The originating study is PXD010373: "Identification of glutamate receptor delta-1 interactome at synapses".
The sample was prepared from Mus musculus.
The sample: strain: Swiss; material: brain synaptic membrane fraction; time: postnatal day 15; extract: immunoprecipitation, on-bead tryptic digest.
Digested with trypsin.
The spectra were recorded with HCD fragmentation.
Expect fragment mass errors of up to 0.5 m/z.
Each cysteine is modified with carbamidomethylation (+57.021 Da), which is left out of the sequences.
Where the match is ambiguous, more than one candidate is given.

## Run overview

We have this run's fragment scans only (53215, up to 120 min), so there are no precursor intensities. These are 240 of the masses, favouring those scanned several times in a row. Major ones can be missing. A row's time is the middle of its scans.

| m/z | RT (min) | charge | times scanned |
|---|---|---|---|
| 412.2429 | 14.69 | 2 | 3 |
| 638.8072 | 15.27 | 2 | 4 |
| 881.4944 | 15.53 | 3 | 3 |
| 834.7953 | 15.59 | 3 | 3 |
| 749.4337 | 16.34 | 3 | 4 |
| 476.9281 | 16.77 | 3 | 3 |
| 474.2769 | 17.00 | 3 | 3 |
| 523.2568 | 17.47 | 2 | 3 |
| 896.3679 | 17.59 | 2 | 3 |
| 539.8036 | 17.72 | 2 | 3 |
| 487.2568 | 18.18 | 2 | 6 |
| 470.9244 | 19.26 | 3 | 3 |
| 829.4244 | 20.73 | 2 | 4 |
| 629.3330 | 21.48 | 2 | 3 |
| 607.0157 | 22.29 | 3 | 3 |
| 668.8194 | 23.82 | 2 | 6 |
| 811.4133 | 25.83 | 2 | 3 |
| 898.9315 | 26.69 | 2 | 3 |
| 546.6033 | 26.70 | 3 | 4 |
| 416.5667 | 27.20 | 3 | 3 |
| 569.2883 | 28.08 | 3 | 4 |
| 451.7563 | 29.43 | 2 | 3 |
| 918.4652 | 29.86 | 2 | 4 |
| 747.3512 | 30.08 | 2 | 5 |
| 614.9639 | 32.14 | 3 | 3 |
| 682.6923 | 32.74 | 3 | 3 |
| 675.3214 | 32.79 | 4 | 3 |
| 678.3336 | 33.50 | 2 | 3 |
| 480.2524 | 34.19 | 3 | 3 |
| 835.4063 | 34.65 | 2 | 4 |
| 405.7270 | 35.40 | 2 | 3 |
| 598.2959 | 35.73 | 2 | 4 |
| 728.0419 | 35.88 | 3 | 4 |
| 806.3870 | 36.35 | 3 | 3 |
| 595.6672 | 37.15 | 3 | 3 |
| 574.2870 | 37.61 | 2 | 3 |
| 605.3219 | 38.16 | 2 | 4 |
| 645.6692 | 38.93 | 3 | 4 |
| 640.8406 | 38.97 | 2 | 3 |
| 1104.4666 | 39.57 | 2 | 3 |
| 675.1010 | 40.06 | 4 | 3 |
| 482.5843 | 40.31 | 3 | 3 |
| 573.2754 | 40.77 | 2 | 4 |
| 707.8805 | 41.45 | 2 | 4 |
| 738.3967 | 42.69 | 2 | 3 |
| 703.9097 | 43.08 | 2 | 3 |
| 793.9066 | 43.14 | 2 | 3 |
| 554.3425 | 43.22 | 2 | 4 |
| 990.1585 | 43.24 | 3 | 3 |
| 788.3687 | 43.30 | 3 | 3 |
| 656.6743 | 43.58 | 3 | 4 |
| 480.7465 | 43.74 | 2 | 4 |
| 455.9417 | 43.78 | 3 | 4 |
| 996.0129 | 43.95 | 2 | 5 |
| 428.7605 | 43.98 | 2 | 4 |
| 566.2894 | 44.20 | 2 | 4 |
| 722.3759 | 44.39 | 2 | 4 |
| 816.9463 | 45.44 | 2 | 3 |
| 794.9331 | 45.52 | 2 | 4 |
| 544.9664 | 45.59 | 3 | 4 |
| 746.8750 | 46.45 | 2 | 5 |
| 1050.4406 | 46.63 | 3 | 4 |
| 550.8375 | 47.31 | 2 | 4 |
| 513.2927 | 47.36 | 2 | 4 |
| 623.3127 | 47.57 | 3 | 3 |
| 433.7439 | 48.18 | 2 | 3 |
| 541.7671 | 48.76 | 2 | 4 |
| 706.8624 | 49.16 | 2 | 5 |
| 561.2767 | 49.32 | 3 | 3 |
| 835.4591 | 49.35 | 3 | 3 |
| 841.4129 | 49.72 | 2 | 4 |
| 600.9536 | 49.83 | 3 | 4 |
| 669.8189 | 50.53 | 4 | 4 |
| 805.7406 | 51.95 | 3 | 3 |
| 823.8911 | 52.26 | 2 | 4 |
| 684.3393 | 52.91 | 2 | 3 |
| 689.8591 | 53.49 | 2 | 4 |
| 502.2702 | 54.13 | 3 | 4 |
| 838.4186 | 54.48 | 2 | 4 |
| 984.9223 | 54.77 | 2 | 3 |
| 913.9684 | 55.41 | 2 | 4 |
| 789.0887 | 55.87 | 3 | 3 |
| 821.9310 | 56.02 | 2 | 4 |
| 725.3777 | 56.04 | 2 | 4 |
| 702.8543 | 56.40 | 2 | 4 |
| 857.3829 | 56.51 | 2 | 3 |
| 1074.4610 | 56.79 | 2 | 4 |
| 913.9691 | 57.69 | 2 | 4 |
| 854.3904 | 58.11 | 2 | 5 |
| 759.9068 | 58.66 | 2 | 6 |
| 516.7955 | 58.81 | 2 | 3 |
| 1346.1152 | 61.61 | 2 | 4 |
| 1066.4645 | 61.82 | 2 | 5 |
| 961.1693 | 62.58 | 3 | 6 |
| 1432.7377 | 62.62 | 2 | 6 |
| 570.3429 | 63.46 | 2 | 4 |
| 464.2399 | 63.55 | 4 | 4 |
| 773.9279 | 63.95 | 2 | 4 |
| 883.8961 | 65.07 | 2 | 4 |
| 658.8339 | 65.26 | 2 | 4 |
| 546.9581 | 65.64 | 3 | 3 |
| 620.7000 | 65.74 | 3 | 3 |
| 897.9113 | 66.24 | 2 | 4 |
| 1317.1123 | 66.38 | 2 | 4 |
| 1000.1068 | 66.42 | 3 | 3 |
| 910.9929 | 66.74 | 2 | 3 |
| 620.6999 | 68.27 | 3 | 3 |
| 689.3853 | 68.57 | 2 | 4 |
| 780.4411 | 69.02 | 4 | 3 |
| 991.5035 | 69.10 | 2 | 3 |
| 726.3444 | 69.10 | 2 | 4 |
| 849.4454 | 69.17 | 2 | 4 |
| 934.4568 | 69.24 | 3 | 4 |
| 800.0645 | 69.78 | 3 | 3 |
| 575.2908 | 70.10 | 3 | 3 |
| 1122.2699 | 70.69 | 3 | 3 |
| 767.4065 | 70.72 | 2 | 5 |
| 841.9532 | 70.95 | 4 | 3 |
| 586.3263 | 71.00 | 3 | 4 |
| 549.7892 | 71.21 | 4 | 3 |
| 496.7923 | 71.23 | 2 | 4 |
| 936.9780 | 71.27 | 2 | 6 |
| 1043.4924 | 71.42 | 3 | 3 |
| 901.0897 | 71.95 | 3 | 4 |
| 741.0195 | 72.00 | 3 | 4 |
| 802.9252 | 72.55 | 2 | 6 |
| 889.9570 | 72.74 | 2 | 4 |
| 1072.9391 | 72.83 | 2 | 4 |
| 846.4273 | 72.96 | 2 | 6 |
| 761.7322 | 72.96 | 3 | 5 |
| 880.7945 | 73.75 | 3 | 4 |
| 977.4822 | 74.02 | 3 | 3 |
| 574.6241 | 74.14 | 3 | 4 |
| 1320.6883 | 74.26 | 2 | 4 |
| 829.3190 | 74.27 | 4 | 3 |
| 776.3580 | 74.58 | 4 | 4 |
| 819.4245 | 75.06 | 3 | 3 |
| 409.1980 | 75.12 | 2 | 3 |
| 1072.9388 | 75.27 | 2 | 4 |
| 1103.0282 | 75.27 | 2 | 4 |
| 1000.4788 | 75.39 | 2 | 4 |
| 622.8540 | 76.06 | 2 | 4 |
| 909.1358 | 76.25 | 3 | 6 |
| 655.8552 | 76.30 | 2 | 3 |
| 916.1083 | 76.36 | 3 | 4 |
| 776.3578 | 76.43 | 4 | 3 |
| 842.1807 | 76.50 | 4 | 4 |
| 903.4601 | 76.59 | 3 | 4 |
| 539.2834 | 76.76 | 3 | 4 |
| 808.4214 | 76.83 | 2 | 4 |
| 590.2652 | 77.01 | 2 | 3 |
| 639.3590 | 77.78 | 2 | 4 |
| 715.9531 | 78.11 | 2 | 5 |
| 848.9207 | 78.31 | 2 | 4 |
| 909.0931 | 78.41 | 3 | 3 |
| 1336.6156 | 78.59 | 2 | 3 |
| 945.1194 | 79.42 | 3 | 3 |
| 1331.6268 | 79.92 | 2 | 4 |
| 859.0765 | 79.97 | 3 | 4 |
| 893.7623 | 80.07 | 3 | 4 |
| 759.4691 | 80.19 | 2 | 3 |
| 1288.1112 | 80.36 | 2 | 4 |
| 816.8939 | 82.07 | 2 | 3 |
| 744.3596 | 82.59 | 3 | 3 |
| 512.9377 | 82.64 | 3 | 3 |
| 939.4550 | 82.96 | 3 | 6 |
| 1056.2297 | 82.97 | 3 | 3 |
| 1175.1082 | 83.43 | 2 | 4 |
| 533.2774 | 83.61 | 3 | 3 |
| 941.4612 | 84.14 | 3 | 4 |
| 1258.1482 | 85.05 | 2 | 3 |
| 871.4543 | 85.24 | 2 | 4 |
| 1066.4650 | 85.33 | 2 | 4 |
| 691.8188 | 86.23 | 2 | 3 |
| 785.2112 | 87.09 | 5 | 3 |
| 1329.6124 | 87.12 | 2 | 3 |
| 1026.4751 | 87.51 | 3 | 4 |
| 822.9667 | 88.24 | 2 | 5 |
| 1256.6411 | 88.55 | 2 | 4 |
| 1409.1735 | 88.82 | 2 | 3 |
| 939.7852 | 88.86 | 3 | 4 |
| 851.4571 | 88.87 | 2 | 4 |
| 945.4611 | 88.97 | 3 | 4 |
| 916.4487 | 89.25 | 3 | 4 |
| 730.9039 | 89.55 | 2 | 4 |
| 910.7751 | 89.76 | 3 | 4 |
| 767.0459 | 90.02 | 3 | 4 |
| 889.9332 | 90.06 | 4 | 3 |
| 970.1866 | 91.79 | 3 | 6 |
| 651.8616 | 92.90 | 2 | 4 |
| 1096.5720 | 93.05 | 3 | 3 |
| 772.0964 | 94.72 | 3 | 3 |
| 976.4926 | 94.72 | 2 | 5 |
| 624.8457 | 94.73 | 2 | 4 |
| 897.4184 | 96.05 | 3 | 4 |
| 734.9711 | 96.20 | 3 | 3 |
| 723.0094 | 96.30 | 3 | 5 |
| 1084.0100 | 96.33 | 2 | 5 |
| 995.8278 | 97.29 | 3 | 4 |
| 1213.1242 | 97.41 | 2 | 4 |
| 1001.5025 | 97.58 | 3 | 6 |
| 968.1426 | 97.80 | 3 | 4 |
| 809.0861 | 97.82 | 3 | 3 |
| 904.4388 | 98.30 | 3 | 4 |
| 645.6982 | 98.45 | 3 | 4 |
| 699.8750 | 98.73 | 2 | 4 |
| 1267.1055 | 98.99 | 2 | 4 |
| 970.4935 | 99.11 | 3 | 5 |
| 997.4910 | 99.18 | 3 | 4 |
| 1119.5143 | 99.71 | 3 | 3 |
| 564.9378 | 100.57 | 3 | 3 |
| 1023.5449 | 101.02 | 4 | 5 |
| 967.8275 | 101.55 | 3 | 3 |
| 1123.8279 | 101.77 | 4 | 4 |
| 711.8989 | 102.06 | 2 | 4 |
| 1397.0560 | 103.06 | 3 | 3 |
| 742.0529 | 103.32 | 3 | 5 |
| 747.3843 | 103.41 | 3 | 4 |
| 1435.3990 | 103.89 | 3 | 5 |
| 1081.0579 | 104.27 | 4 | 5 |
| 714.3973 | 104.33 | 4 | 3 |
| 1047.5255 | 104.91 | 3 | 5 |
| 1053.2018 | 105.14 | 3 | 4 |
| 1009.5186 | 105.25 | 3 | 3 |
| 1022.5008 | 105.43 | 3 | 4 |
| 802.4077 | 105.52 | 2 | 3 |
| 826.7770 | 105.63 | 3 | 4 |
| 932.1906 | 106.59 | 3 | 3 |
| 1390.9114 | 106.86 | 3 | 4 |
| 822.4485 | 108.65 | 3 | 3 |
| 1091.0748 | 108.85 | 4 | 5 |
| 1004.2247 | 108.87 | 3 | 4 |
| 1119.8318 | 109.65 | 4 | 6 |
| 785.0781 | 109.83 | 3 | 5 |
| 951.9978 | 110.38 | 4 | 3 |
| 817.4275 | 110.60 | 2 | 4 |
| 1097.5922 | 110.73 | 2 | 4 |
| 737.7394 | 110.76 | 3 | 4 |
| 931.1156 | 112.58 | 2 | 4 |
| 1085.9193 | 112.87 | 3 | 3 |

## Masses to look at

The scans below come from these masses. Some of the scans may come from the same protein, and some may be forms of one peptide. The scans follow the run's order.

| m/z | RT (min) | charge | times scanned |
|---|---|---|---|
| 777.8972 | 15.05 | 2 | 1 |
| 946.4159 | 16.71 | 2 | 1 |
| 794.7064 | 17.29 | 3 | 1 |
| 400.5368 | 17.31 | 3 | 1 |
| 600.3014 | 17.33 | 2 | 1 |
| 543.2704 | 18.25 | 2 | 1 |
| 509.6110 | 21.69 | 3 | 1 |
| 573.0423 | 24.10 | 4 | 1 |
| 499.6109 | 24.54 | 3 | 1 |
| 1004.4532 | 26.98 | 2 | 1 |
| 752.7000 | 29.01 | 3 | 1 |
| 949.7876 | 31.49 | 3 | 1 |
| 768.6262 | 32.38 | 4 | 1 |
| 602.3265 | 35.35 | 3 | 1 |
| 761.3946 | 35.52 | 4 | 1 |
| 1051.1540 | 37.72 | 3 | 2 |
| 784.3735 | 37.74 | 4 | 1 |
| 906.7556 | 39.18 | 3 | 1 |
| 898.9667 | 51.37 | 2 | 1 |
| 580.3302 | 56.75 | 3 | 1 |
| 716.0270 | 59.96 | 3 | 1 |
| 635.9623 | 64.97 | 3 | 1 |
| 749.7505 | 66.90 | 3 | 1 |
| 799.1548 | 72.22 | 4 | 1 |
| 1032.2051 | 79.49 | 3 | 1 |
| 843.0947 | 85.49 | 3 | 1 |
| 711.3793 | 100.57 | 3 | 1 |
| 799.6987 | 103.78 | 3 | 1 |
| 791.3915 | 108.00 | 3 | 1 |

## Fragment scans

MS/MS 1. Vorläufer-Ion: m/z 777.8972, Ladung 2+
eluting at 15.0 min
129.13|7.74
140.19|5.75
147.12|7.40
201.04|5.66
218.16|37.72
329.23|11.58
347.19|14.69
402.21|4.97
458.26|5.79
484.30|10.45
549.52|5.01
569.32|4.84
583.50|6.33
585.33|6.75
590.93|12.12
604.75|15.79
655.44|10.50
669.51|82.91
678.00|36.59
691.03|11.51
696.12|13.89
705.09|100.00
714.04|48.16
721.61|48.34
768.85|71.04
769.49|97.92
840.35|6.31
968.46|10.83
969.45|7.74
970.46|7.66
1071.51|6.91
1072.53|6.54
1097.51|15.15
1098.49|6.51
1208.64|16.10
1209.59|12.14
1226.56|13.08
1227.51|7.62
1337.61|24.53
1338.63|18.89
Assignment: LSQEEQVRTHEAK
Certainty: secure
From: PH and SEC7 domain-containing protein 1 (Psd, Q5DTT2)
Peak labels:
129.13,y1-H2O
147.12,y1
218.16,y2
329.23,b3
347.19,y3
458.26,b4
484.30,y4
549.52,y9^2
569.32,b5-H2O
585.33,y5
604.75,b10^2 or y10-H2O^2
669.51,b11^2
678.00,y11^2
705.09,b12^2
721.61,y12^2
768.85,parent-H2O^2
840.35,y7
968.46,y8
969.45,y8+i
970.46,b8
1071.51,b9
1097.51,y9
1098.49,y9+i
1208.64,b10
1226.56,y10
1227.51,y10+i
1337.61,b11
1338.63,b11+i

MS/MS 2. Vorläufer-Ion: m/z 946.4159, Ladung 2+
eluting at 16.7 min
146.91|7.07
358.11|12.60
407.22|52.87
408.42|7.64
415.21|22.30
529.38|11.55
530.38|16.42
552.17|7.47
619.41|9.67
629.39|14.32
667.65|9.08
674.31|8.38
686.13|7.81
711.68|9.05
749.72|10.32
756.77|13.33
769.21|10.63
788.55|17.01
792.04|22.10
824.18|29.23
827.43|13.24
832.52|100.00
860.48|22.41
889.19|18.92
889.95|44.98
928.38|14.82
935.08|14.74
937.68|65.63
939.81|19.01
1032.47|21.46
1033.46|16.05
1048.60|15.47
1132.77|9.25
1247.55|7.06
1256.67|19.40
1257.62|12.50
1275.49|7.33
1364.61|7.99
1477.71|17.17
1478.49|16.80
Assignment: LRDSASSAEDGEGSDGPGGK
Certainty: probable
From: Sterile alpha motif domain-containing protein 14 (Samd14, Q8K070)
Peak labels:
146.91,y1
358.11,y4
415.21,y5
530.38,y6
674.31,y8
788.55,b8
860.48,y10
889.95,y19^2
937.68,parent-H2O^2
1032.47,b10
1033.46,b10+i
1247.55,a13
1275.49,b13
1477.71,b15

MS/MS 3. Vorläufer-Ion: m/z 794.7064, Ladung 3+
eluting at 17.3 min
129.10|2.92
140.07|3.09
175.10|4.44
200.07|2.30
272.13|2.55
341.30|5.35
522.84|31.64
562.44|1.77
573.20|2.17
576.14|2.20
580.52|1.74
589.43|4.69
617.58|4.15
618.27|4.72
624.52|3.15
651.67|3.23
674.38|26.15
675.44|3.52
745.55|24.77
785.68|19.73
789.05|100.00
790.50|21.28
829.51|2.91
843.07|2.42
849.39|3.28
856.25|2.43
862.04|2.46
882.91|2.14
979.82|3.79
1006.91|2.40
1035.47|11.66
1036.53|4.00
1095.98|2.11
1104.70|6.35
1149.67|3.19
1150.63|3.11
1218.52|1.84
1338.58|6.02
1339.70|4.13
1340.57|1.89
Assignment: ERREEQTDTSDGESVTHHIR
Certainty: probable
From: Guanine nucleotide-binding protein-like 1 (Gnl1, P36916)
Peak labels:
175.10,y1
522.84,b8^2
573.20,b9^2
674.38,b11^2
745.55,y19-H2O^3 or y6-NH3
789.05,parent-H2O^3
849.39,y7
1035.47,y9
1036.53,y9+i
1104.70,b19^2
1338.58,y12
1339.70,y12+i

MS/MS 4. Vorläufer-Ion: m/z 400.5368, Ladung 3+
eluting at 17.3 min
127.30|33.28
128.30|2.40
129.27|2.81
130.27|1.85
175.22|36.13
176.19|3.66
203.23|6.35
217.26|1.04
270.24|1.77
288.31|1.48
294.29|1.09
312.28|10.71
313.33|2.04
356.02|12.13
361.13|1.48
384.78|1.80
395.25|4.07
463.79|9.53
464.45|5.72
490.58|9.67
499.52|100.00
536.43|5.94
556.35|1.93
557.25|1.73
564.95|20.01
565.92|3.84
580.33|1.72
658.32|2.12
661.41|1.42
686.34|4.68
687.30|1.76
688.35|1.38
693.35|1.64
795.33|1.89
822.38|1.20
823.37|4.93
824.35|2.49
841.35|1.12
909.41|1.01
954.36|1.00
Assignment: AMASELREHR
Certainty: secure
From: PH and SEC7 domain-containing protein 1 (Psd, Q5DTT2)
Peak labels:
175.22,y1
203.23,b2
312.28,y2
356.02,y5^2
463.79,y7^2
490.58,y8-H2O^2 or b5
499.52,y8^2
564.95,y9^2

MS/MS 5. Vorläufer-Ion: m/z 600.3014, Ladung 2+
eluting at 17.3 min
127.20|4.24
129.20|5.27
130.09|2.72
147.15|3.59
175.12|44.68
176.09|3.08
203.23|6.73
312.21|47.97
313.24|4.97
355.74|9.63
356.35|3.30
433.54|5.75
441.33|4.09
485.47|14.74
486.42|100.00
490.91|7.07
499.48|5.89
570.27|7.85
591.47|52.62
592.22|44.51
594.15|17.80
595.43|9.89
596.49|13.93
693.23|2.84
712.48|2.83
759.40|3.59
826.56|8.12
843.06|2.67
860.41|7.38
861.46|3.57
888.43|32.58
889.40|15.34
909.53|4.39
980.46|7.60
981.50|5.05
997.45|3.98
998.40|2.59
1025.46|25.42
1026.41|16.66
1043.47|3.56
The same neutral mass as scan 4, in a different charge state and at about the same time. Recurring here: scan 4's b2, y2, y5^2 and y8^2.
Assignment: AMASELREHR
Certainty: secure
From: PH and SEC7 domain-containing protein 1 (Psd, Q5DTT2)
Peak labels:
175.12,y1 or a2
203.23,b2
312.21,y2
355.74,y5^2
441.33,y3
499.48,y8^2
591.47,parent-H2O^2
592.22,parent-NH3^2
759.40,b7
860.41,a8
888.43,b8
889.40,b8+i
909.53,y7-NH3
980.46,y8-NH3
981.50,y8-NH3+i
1025.46,b9
1026.41,b9+i

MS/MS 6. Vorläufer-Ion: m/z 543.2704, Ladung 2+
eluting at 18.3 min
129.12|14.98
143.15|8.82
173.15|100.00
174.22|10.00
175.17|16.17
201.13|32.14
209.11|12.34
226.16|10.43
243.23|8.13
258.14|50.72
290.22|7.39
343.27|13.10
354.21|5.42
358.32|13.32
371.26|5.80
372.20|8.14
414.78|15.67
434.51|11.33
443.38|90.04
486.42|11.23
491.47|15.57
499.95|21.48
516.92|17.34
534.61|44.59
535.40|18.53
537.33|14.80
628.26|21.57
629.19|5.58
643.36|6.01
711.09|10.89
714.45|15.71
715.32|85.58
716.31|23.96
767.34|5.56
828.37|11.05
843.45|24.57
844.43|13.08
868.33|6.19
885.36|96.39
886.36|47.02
Assignment: SLGLSNSHDR
Certainty: secure
From: Sterile alpha motif domain-containing protein 14 (Samd14, Q8K070)
Peak labels:
173.15,a2
175.17,y1
201.13,b2
258.14,b3
290.22,y2
343.27,a4
354.21,b4-NH3
358.32,y6^2
371.26,b4
414.78,y7^2
443.38,y8^2
499.95,y9^2
534.61,parent-H2O^2
628.26,y5
629.19,y5+i
715.32,y6
716.31,y6+i
828.37,y7
868.33,y8-NH3
885.36,y8
886.36,y8+i

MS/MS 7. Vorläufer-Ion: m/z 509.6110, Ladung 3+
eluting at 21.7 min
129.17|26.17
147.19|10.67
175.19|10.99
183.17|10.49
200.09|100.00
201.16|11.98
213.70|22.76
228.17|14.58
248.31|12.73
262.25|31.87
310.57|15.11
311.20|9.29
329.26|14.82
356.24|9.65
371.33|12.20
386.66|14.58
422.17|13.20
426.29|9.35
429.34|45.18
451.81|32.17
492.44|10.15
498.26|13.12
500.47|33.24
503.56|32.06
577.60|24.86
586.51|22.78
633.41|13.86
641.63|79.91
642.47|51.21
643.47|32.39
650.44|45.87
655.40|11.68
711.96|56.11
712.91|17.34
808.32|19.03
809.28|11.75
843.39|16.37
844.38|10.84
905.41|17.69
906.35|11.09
Assignment: NIQQTVSTKGPPEK
Certainty: secure
From: Mediator of RNA polymerase II transcription subunit 6 (Med6, Q921D4)
Peak labels:
129.17,y1-H2O
147.19,y1
200.09,a2
228.17,b2
356.24,b3
386.66,b7^2
422.17,y8^2
503.56,parent-H2O^3
586.51,y11^2
650.44,y12^2
655.40,y6
843.39,y8
844.38,y8+i

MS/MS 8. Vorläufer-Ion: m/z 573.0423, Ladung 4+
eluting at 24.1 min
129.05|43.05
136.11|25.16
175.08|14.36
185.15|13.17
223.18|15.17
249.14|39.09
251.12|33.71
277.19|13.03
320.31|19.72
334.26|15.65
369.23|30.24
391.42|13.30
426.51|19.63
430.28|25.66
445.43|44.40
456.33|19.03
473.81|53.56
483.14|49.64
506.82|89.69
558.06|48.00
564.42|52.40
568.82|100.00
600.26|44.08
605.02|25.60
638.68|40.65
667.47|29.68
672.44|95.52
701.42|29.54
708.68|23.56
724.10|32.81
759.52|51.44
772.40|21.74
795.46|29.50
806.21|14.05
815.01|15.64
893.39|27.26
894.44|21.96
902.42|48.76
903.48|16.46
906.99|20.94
Assignment: YRPLHNAASHEGLAATSGSPPR
Certainty: secure
From: Sterile alpha motif domain-containing protein 14 (Samd14, Q8K070)
Peak labels:
136.11,immonium Y
175.08,y1
185.15,y3^2
320.31,b2
334.26,b5^2
369.23,y3
391.42,b6^2
426.51,b11^3 or b7^2
445.43,b12^3
456.33,y4
483.14,b13^3
568.82,parent-H2O^4
600.26,y6
638.68,b11^2
667.47,b5 or b12^2
701.42,y7
724.10,b13^2
759.52,b14^2
772.40,y8

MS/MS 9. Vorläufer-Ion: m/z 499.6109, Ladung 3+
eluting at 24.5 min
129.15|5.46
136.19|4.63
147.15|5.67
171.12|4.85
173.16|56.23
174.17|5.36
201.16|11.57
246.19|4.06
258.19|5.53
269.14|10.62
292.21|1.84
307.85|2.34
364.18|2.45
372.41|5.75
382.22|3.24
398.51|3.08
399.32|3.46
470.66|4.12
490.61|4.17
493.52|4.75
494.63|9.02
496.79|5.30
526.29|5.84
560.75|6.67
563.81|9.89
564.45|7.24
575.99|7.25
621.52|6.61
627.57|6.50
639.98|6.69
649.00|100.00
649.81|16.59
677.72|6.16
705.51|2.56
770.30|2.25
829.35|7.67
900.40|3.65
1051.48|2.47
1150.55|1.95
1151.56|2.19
Compared with scan 6, this peptide measures about 411.28 Da heavier. Recurring here: that scan's b2 and b3. Moved by the same mass, divided by the ion's charge: scan 6's y6^2 to 563.81 (y10^2 here), y8^2 to 649.00 (y12^2 here), y9^2 to 705.51 (y13^2 here).
Assignment: SLGLSNSHDRALVK
Certainty: secure
From: Sterile alpha motif domain-containing protein 14 (Samd14, Q8K070)
Peak labels:
129.15,y1-H2O
147.15,y1
173.16,a2
201.16,b2
246.19,y2
258.19,b3
563.81,y10^2
639.98,y12-H2O^2
649.00,y12^2
705.51,y13^2

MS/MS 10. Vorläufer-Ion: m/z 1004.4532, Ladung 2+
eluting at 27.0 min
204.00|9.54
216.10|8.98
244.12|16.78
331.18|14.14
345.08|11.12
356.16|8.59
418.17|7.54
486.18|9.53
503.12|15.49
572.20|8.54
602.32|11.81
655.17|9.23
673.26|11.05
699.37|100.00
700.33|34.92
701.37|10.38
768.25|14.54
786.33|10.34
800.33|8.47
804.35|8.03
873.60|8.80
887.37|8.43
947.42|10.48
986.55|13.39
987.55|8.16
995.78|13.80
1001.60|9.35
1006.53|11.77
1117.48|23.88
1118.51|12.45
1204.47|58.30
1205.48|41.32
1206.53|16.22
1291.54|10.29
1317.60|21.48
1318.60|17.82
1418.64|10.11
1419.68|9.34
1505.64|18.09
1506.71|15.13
Assignment: SASQESTLSDDSTPPSSSPK
Certainty: secure
From: Sterile alpha motif domain-containing protein 14 (Samd14, Q8K070)
Peak labels:
244.12,y2
331.18,y3
356.16,b4-H2O
418.17,y4
486.18,b5-NH3
503.12,b5
572.20,b6-H2O
602.32,y6
673.26,b7-H2O
699.37,y7
700.33,y7+i
786.33,b8-H2O
800.33,y8
804.35,b8
887.37,y9
1006.53,b10
1117.48,y11
1118.51,y11+i
1204.47,y12
1205.48,y12+i
1291.54,b13-H2O
1317.60,y13
1318.60,y13+i
1418.64,y14
1419.68,y14+i
1505.64,y15
1506.71,y15+i

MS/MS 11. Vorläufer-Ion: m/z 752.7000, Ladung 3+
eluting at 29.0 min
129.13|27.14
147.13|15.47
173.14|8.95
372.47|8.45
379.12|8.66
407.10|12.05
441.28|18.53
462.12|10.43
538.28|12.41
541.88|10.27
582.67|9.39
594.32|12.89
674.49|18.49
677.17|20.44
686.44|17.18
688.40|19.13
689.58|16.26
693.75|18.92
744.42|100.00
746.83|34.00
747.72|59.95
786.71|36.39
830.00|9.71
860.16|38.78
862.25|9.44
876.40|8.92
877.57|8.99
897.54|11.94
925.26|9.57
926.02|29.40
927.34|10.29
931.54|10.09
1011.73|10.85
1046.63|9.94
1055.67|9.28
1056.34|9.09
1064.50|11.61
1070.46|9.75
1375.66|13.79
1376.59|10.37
Assignment: GSDFMFGEKAPAHHPAAVSTAK
Certainty: secure
From: RRP12-like protein (Rrp12, Q6P5B0)
Peak labels:
129.13,y1-H2O
147.13,y1
407.10,b4
441.28,y9^2
538.28,b5
594.32,y12^2
688.40,b13^2
693.75,y14^2
744.42,y8
746.83,parent-H2O^3
786.71,y16^2
860.16,y17^2
876.40,b17^2
1046.63,b21-H2O^2
1055.67,b21^2
1056.34,y20^2
1070.46,b10
1375.66,b13
1376.59,b13+i

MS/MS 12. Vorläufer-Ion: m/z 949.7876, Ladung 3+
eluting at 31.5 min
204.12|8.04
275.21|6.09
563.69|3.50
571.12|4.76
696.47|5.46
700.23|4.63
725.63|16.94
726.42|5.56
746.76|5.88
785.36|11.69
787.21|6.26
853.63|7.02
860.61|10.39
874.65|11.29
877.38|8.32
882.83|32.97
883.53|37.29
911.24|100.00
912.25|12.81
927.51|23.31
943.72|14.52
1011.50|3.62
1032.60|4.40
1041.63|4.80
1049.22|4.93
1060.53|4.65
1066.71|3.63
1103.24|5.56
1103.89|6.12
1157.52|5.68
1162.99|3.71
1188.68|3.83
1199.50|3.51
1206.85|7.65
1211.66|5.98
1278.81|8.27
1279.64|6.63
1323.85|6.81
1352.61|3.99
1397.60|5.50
Assignment: AEPHSEDDSRDASPPEPASPTIGLDKK via the M+1 peak
Certainty: probable
From: Sterile alpha motif domain-containing protein 14 (Samd14, Q8K070)
Peak labels:
275.21,y2
725.63,y14^2 or b21^3
860.61,b16^2
882.83,y25^3
943.72,parent-H2O^3
1011.50,y10-H2O
1162.99,y22^2
1206.85,y23^2
1323.85,y25^2
1352.61,y13
1397.60,b13

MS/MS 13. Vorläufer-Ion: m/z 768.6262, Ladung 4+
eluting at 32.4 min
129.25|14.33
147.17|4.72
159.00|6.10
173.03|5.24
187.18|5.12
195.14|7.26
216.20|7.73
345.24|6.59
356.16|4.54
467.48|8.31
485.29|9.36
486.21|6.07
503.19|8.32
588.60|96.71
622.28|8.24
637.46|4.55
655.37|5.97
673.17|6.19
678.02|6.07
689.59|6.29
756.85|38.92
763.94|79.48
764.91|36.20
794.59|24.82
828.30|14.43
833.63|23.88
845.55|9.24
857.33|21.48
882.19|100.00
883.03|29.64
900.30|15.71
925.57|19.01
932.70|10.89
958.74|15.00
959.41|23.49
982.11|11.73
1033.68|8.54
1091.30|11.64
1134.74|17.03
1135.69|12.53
Assignment: SASQESTLSDDSTPPSSSPKIPGGPRQETK
Certainty: probable
From: Sterile alpha motif domain-containing protein 14 (Samd14, Q8K070)
Peak labels:
129.25,y1-H2O
147.17,y1
159.00,b2
356.16,b4-H2O
485.29,b5-H2O or y9^2
503.19,b5
588.60,y17^3
622.28,y18^3
655.37,b13^2
673.17,b7-H2O
689.59,y20^3
756.85,y22^3
763.94,parent-H2O^4
794.59,y23^3
828.30,y24^3
833.63,y16^2
857.33,y25^3
882.19,y17^2
900.30,y26^3
932.70,y18^2
1033.68,y20^2
1091.30,y21^2
1134.74,y22^2

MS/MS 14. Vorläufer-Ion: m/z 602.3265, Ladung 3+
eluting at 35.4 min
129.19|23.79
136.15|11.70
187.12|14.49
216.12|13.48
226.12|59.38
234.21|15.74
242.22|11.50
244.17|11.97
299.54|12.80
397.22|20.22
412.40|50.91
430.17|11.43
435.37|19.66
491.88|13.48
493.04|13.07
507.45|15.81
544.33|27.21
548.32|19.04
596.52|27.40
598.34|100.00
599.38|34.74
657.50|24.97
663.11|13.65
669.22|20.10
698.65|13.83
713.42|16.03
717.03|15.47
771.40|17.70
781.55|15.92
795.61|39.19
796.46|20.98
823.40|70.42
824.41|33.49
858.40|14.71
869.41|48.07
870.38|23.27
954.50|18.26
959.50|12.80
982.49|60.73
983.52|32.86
Assignment: SRAPATEVGLPQPAPSAR
Certainty: probable
From: Proline rich 36 (Prr36, E9PV26)
Peak labels:
216.12,a2
226.12,b2-H2O
242.22,b5^2
244.17,b2
412.40,y8^2 or b4
430.17,y4
435.37,b9^2
491.88,b10^2
596.52,parent-H2O^3
598.34,y6
599.38,y6+i
713.42,b7
771.40,b16-H2O^2
781.55,y16^2
823.40,y8
824.41,y8+i
869.41,b9
870.38,b9+i
982.49,b10
983.52,b10+i

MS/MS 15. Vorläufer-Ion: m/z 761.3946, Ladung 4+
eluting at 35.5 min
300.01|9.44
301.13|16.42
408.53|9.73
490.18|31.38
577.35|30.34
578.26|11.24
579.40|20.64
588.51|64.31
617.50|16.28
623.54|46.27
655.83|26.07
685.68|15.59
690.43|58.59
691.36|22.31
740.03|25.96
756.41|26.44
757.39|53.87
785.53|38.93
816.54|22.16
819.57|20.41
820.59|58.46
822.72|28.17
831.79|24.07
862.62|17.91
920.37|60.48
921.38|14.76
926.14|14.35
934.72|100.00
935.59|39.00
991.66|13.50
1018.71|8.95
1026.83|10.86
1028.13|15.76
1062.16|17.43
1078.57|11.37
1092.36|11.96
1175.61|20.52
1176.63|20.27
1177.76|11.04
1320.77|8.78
Assignment: QRPLTTEAARKPGSSASEPSATELSPAFR
Certainty: probable
From: Proline rich 36 (Prr36, E9PV26)
Peak labels:
490.18,y4
577.35,y5
578.26,y5+i
588.51,y11^2
623.54,b18^3
655.83,b19^3
690.43,y6
691.36,y6+i
740.03,y22^3
785.53,b23^3
816.54,y24^3
819.57,y7
920.37,y8
921.38,y8+i
934.72,b18^2
991.66,y9
1026.83,b20^2
1062.16,b21^2
1078.57,y10
1175.61,y11

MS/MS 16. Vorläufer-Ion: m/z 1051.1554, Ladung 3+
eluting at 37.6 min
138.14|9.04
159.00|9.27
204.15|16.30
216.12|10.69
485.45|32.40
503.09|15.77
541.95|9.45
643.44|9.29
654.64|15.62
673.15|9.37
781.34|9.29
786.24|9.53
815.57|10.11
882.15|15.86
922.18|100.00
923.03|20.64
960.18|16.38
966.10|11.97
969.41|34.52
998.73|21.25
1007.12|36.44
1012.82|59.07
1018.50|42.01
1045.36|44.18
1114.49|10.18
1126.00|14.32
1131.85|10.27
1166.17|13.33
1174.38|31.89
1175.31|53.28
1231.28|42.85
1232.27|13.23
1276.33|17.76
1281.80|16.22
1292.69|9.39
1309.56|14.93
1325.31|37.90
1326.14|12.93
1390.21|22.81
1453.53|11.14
Compared with scan 13, the neutral mass is about 79.97 Da heavier. The peaks in common include scan 13's b2 and b5. Shifted by that mass, divided by the ion's charge: that scan's y17^2 to 922.18, y22^2 to 1174.38.
Assignment: SASQESTLSDDSTPPSSS[+79.9663]PKIPGGPRQETK
Certainty: uncertain
Lower-ranked matches: SASQESTLSDDSTPPSS[+79.9663]SPKIPGGPRQETK, outside chance; SASQESTLSDDSTPPS[+79.9663]SSPKIPGGPRQETK, outside chance
The peaks do not settle the modification site.
From: Sterile alpha motif domain-containing protein 14 (Samd14, Q8K070), if the peptide is right
Peak labels (top candidate):
159.00,b2
485.45,y9^2
503.09,b5
541.95,y10^2
654.64,y12^2
673.15,b7-H2O
781.34,y14^2
786.24,b8-H2O
922.18,y17^2
969.41,y9
998.73,y28^3
1007.12,y19-H2O^2
1018.50,parent-H3PO4^3
1045.36,parent-H2O^3
1131.85,b22-H2O^2 or b22-NH3^2
1174.38,y22^2
1231.28,y23^2
1276.33,y25-H3PO4^2
1281.80,y24^2
1309.56,b13
1325.31,y25^2
1453.53,y27^2

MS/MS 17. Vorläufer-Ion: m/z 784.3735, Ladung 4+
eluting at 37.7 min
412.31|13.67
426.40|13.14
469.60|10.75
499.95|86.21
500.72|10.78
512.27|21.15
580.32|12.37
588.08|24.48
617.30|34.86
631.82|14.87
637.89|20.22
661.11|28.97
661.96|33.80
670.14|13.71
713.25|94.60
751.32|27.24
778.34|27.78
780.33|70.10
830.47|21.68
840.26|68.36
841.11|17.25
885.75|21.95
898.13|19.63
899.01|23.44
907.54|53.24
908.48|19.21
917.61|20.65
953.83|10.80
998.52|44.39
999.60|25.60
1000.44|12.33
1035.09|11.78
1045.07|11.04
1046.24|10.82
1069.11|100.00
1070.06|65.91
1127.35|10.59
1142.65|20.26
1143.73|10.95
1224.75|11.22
Assignment: YPRAEPHSEDDSRDASPPEPASPTIGLDK
Certainty: probable
From: Sterile alpha motif domain-containing protein 14 (Samd14, Q8K070)
Peak labels:
426.40,b7^2
499.95,y10^2
617.30,b5
637.89,b17^3
670.14,b18^3
713.25,b19^3
830.47,y8
840.26,y24^3
907.54,b16^2
998.52,y10
999.60,y10+i
1069.11,b19^2
1127.35,y11
1142.65,y22^2
1224.75,y12

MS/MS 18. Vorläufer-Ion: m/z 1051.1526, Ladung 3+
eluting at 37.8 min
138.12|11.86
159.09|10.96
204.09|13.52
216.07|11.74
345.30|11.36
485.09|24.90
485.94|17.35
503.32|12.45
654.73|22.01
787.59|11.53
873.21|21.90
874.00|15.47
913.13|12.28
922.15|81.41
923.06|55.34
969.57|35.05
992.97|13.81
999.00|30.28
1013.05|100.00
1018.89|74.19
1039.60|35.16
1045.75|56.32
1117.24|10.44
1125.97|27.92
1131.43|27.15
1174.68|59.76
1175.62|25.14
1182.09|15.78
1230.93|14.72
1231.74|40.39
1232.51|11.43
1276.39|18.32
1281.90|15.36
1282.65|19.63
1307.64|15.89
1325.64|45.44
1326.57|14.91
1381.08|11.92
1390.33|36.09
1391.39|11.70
Relative to scan 13, this peptide measures about 79.96 Da heavier. Shared peaks include that scan's b2 and b5. Shifted by that mass, divided by the ion's charge: that scan's y17^2 to 922.15, y22^2 to 1174.68.
Assignment: SASQESTLSDDSTPPSSS[+79.9663]PKIPGGPRQETK
Certainty: favoured
Lower-ranked matches: SASQESTLSDDSTPPS[+79.9663]SSPKIPGGPRQETK, outside chance; SASQESTLSDDSTPPSS[+79.9663]SPKIPGGPRQETK, outside chance
The peaks do not settle the modification site.
From: Sterile alpha motif domain-containing protein 14 (Samd14, Q8K070)
Peak labels (top candidate):
159.09,b2
485.09,b5-H2O or y9^2
503.32,b5
654.73,y12^2
913.13,y17-H2O^2
922.15,y17^2
969.57,y9
1018.89,parent-H3PO4^3
1131.43,y21^2 or b22-H2O^2
1174.68,y22^2
1182.09,y23-H3PO4^2
1230.93,y23^2
1276.39,y25-H3PO4^2
1281.90,y24^2
1307.64,y12

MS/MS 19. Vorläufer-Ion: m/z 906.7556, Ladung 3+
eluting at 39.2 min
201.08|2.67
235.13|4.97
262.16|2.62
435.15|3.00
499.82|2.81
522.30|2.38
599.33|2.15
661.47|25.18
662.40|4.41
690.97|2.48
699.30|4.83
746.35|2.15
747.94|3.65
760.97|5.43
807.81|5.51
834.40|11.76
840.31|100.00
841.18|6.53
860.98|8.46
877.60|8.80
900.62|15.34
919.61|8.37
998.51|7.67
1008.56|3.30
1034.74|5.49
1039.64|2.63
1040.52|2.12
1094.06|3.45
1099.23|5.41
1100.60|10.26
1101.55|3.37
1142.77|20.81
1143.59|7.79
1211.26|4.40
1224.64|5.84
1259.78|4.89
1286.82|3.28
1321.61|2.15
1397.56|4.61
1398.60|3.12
Compared with scan 17, the neutral mass is about 416.22 Da lighter. Recurring here: scan 17's y10, y10^2, y12, y22^2 and y24^3. Moved by the same mass, divided by the ion's charge: that scan's b5 to 201.08 (b2 here), b16^2 to 699.30 (b13^2 here), b19^2 to 860.98 (b16^2 here).
Assignment: AEPHSEDDSRDASPPEPASPTIGLDK
Certainty: probable
From: Sterile alpha motif domain-containing protein 14 (Samd14, Q8K070)
Peak labels:
201.08,b2
262.16,y2
435.15,b4
499.82,y10^2
522.30,b5
661.47,y13^2
699.30,b13^2
747.94,b14^2
807.81,y23^3
834.40,y24-H2O^3 or y24-NH3^3
840.31,y24^3
860.98,b16^2
900.62,b17-H2O^2
919.61,y18^2
998.51,y10
1034.74,y20^2
1099.23,y21^2
1142.77,y22^2
1211.26,y23^2
1224.64,y12
1259.78,y24^2
1286.82,b25^2
1321.61,y13
1397.56,b13
1398.60,b13+i

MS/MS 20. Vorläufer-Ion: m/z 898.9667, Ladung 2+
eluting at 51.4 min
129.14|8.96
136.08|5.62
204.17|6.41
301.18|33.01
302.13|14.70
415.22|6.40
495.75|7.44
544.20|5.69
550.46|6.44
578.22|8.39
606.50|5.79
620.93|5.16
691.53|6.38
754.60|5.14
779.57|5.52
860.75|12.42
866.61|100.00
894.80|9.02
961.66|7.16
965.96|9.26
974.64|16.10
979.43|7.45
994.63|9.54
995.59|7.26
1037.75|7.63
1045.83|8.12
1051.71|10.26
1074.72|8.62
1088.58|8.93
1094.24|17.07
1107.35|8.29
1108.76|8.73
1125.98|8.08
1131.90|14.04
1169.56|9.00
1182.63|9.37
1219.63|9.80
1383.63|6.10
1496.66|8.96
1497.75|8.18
Assignment: GMILYLQKEEYQPGK
Certainty: probable
From: PH and SEC7 domain-containing protein 1 (Psd, Q5DTT2)
Peak labels:
129.14,y1-H2O
136.08,immonium Y
204.17,y2
301.18,y3
302.13,b3
415.22,b4
550.46,a5
578.22,b5
691.53,b6
1088.58,y9-H2O
1219.63,y10
1496.66,b12
1497.75,b12+i

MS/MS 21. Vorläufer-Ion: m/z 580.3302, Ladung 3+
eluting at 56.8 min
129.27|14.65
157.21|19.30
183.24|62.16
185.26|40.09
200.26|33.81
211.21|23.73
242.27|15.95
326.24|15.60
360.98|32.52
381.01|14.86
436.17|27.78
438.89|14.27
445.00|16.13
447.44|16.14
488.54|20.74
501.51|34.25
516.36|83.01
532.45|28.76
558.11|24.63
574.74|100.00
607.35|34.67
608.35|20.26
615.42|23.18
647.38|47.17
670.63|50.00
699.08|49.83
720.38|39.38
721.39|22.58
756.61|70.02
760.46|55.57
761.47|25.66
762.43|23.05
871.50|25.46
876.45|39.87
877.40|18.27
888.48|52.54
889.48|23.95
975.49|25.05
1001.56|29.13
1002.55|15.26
Assignment: QVDGPQLLQLDGSKLK
Certainty: secure
From: Sterile alpha motif domain-containing protein 14 (Samd14, Q8K070)
Peak labels:
200.26,a2
211.21,b2-NH3
242.27,y2-H2O
326.24,b3-NH3
381.01,y7^2
445.00,y8^2
447.44,y12^3
501.51,y9^2
532.45,y5
558.11,y10^2
647.38,y6
670.63,y12^2
699.08,y13^2
720.38,b7-H2O
756.61,y14^2
760.46,y7
761.47,y7+i
871.50,y8-NH3
888.48,y8
889.48,y8+i
1001.56,y9
1002.55,y9+i

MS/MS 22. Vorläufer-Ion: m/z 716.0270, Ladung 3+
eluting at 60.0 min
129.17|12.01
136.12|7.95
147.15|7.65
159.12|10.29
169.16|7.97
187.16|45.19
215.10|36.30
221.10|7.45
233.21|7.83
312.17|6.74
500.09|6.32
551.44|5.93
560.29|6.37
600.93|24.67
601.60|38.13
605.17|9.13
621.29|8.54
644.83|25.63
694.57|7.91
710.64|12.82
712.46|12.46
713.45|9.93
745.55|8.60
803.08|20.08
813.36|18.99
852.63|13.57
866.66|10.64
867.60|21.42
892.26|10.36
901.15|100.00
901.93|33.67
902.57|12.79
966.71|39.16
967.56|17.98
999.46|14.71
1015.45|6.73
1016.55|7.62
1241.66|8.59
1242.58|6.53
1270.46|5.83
Assignment: DVMPVDFTPKDNVHGLAYK
Certainty: secure
From: G patch domain-containing protein 1 (Gpatch1, Q9DBM1)
Peak labels:
129.17,y1-H2O
136.12,immonium Y
147.15,y1
187.16,a2
215.10,b2
551.44,y5
600.93,y16^3
621.29,y11^2
644.83,y17^3
745.55,y13^2
803.08,y14^2
852.63,y15^2
901.15,y16^2
966.71,y17^2
999.46,y9-NH3
1016.55,y9
1241.66,y11
1242.58,y11+i

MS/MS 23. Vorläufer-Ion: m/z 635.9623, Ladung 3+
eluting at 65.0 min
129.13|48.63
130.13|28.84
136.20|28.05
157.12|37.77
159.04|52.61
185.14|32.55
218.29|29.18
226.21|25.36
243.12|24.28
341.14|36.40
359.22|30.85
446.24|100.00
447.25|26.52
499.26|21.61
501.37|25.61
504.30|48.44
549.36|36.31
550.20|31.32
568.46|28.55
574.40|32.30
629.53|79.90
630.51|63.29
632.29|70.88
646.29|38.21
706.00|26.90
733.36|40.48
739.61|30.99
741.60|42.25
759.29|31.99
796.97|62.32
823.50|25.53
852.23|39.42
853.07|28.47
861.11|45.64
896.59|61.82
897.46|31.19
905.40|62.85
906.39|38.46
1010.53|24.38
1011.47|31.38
Assignment: GPADTGFLNQGDTWSSPR
Certainty: secure
From: PH and SEC7 domain-containing protein 1 (Psd, Q5DTT2)
Peak labels:
157.12,y1-H2O
159.04,immonium W
226.21,b3
341.14,b4
359.22,y3
446.24,y4
447.25,y4+i
499.26,b6
501.37,b10^2
574.40,y10^2
632.29,y5
646.29,b7
733.36,y6
759.29,b8
905.40,y8
906.39,y8+i

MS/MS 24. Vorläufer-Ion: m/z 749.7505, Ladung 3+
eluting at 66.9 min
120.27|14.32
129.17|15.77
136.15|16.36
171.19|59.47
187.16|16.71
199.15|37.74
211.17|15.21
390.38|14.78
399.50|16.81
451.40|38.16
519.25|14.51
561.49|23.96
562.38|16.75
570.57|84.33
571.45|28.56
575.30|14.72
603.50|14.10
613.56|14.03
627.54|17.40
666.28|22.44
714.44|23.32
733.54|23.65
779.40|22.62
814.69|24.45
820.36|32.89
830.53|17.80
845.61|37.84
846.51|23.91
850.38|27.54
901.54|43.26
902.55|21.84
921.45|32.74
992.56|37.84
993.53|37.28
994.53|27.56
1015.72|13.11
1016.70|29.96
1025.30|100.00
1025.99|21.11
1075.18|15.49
Assignment: VVSNSAPHLVDINPSSGLLVTK
Certainty: uncertain
From: Protocadherin-19 (Pcdh19, Q80TF3), if the peptide is right
Peak labels:
129.17,y1-H2O
171.19,a2
199.15,b2
451.40,y9^2
613.56,y12-H2O^2 or y6-NH3
845.61,y16^2
901.54,y9
902.55,y9+i
1015.72,y10
1025.30,y20^2

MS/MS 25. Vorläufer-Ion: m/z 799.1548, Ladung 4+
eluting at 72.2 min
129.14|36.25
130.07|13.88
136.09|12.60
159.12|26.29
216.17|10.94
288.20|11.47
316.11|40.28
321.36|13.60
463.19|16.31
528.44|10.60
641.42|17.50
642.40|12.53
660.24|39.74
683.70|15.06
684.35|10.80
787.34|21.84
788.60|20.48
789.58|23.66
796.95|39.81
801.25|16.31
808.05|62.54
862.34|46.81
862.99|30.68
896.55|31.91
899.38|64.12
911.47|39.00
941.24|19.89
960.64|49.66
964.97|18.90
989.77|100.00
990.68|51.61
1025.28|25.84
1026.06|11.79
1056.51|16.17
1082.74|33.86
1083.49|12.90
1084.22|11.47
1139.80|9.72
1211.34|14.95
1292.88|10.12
Assignment: WEFFYGSLDAPSSGAKPPEQVLPSRGVGSK
Certainty: probable
From: PH and SEC7 domain-containing protein 1 (Psd, Q5DTT2)
Peak labels:
129.14,y1-H2O
136.09,immonium Y
159.12,immonium W
216.17,y2-H2O
288.20,a2
316.11,b2
463.19,b3
660.24,y20^3
683.70,y21^3
787.34,y8
808.05,y25^3 or b15^2
862.34,y26^3
899.38,b7-H2O
911.47,y27^3
941.24,y19^2
960.64,b18-H2O^2 or y28^3
989.77,y20^2
1025.28,y21^2
1082.74,y22^2
1211.34,y25^2
1292.88,y26^2

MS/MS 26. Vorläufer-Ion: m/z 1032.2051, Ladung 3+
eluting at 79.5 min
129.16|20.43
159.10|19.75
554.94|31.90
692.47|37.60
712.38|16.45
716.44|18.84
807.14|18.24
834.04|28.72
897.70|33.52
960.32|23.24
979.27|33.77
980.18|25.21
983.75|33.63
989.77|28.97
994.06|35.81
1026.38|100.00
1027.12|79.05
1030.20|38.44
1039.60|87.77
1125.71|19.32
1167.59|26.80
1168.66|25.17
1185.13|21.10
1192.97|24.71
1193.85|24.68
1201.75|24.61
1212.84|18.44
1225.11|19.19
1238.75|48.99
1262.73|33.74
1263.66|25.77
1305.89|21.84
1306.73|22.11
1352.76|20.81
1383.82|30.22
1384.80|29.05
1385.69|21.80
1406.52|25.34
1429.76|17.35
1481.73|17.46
Assignment: LREPVDEVFDLDLAVPETTRLDSSLHK
Certainty: probable
From: Sterile alpha motif domain-containing protein 14 (Samd14, Q8K070)
Peak labels:
129.16,y1-H2O
692.47,y12^2 or b6-H2O
807.14,b14^2
834.04,y15^2
983.75,b26^3
1026.38,parent-H2O^3
1039.60,y9-NH3
1192.97,y21^2
1262.73,b22^2
1383.82,y12
1384.80,y12+i
1406.52,b25^2

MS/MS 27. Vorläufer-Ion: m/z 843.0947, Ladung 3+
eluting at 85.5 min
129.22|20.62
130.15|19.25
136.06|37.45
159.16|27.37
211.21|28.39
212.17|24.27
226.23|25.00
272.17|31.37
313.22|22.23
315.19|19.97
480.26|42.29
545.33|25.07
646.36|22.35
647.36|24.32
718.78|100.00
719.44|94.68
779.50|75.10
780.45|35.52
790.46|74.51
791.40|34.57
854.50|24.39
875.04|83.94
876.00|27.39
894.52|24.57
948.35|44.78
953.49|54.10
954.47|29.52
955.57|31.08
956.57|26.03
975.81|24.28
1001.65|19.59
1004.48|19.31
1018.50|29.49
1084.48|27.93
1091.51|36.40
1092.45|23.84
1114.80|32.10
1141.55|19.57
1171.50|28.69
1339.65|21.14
Assignment: WLPEGPVPQSPPASMYGSTGSLIR
Certainty: secure
From: PH and SEC7 domain-containing protein 1 (Psd, Q5DTT2)
Peak labels:
136.06,immonium Y
159.16,immonium W
272.17,a2
545.33,y5
646.36,y6
718.78,y14^2
790.46,y8
791.40,y8+i
875.04,y17^2
953.49,y9
954.47,y9+i
1001.65,y20^2
1004.48,b9
1084.48,y10
1091.51,b10
1092.45,b10+i
1114.80,y22^2
1171.50,y11
1339.65,y13

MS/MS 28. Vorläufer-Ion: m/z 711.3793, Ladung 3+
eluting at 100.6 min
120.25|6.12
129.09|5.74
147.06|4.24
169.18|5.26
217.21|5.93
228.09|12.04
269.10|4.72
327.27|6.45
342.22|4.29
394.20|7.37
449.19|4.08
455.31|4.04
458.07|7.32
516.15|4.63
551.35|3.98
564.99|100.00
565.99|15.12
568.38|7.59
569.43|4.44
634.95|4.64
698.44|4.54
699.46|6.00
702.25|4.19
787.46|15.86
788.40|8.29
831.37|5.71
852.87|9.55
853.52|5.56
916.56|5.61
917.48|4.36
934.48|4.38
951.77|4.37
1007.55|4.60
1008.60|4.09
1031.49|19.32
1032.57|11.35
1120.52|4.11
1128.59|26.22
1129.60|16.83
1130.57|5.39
Assignment: INVVAAMFSAPPFPAAVSSQK
Certainty: secure
From: PH and SEC7 domain-containing protein 1 (Psd, Q5DTT2)
Peak labels:
120.25,immonium F
129.09,y1-H2O
147.06,y1
228.09,b2
327.27,b3
394.20,y8^2
449.19,y4
564.99,y11^2
568.38,b6
634.95,y13-H2O^2
699.46,b7
787.46,y8
788.40,y8+i
934.48,y9
1031.49,y10
1032.57,y10+i
1128.59,y11
1129.60,y11+i

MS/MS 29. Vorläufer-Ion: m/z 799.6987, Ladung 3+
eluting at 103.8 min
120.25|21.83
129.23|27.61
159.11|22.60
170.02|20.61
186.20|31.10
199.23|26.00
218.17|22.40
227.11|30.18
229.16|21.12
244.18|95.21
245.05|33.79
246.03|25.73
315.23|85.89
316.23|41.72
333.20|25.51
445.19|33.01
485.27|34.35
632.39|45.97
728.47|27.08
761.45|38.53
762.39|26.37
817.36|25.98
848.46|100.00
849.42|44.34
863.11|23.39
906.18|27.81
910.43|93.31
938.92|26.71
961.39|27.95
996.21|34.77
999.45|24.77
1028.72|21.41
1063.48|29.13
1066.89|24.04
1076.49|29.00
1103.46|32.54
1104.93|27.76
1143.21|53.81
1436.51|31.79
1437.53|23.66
Assignment: SALGPEDFMDEEDLSEFGIAPK
Certainty: secure
From: G patch domain-containing protein 1 (Gpatch1, Q9DBM1)
Peak labels:
120.25,immonium F
159.11,b2
227.11,y2-NH3
244.18,y2
315.23,y3
485.27,y5
632.39,y6
761.45,y7
817.36,b8
848.46,y8
849.42,y8+i
961.39,y9
1063.48,b10 or y19^2
1076.49,y10
1436.51,b13
1437.53,b13+i

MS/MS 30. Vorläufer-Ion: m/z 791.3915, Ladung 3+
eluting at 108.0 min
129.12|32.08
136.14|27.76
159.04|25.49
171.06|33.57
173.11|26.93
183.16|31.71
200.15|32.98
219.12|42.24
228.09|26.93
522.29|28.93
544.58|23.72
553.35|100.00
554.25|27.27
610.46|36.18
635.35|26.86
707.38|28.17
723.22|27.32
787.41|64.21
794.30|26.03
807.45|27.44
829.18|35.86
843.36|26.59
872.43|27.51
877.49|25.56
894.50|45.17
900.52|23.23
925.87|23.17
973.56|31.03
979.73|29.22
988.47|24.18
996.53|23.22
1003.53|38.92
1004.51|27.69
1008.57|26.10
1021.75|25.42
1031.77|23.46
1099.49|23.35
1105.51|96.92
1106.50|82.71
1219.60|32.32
Assignment: DMPVFTYVSINPNSGDIYALR
Certainty: probable
From: Protocadherin-19 (Pcdh19, Q80TF3)
Peak labels:
136.14,immonium Y
219.12,a2
522.29,y4
553.35,y10^2
610.46,y11^2
635.35,y5
807.45,y7
877.49,y8-NH3
894.50,y8
925.87,b17^2
1008.57,y9
1099.49,b20^2
1105.51,y10
1106.50,y10+i
1219.60,y11

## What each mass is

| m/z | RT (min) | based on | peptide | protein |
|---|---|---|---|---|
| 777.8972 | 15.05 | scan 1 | LSQEEQVRTHEAK | Psd |
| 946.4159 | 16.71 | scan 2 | LRDSASSAEDGEGSDGPGGK | Samd14 |
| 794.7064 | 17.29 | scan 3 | ERREEQTDTSDGESVTHHIR | Gnl1 |
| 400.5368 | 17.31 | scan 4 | AMASELREHR | Psd |
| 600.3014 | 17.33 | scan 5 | AMASELREHR | Psd |
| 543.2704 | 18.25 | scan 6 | SLGLSNSHDR | Samd14 |
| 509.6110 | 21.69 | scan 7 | NIQQTVSTKGPPEK | Med6 |
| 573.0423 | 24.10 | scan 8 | YRPLHNAASHEGLAATSGSPPR | Samd14 |
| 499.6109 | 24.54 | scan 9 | SLGLSNSHDRALVK | Samd14 |
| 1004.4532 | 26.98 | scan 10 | SASQESTLSDDSTPPSSSPK | Samd14 |
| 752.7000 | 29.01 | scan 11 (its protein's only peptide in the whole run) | GSDFMFGEKAPAHHPAAVSTAK | Rrp12 (rests on one peptide) |
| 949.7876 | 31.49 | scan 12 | AEPHSEDDSRDASPPEPASPTIGLDKK via the M+1 peak | Samd14 |
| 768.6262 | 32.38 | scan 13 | SASQESTLSDDSTPPSSSPKIPGGPRQETK | Samd14 |
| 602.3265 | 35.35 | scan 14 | SRAPATEVGLPQPAPSAR | Prr36 |
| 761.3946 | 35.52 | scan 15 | QRPLTTEAARKPGSSASEPSATELSPAFR | Prr36 |
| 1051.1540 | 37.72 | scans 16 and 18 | SASQESTLSDDSTPPSSS[+79.9663]PKIPGGPRQETK (site uncertain) | Samd14 |
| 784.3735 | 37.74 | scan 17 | YPRAEPHSEDDSRDASPPEPASPTIGLDK | Samd14 |
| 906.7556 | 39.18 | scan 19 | AEPHSEDDSRDASPPEPASPTIGLDK | Samd14 |
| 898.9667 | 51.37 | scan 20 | GMILYLQKEEYQPGK | Psd |
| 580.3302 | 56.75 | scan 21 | QVDGPQLLQLDGSKLK | Samd14 |
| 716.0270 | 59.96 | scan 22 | DVMPVDFTPKDNVHGLAYK | Gpatch1 |
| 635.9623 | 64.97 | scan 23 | GPADTGFLNQGDTWSSPR | Psd |
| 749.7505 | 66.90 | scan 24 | VVSNSAPHLVDINPSSGLLVTK (uncertain) | Pcdh19, if the peptide is right |
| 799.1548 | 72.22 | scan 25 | WEFFYGSLDAPSSGAKPPEQVLPSRGVGSK | Psd |
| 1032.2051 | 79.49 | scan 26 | LREPVDEVFDLDLAVPETTRLDSSLHK | Samd14 |
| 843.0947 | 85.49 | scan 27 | WLPEGPVPQSPPASMYGSTGSLIR | Psd |
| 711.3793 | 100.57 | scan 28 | INVVAAMFSAPPFPAAVSSQK | Psd |
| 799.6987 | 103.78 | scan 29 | SALGPEDFMDEEDLSEFGIAPK | Gpatch1 |
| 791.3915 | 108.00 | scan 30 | DMPVFTYVSINPNSGDIYALR | Pcdh19 |

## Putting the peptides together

- Scans 1, 4, 5, 20, 23, 25, 27 and 28: 7 peptides of PH and SEC7 domain-containing protein 1 (Psd, Q5DTT2). These scans cover residues 25-48, 209-226, 240-269, 792-806, 864-884, 898-910 and 913-922 of its 1024 residues.
- Scans 2, 6, 8, 9, 10, 12, 13, 17, 18, 19, 21 and 26: 11 peptides of Sterile alpha motif domain-containing protein 14 (Samd14, Q8K070). These scans cover residues 6-32, 51-70, 122-143, 158-187, 271-300 and 351-380 of its 417 residues. Scan 16 may belong here too.
- Scans 14 and 15: 2 peptides of Proline rich 36 (Prr36, E9PV26). These scans cover residues 216-262 of its 1098 residues.
- Scans 22 and 29: 2 peptides of G patch domain-containing protein 1 (Gpatch1, Q9DBM1). These scans cover residues 87-108 and 221-239 of its 930 residues.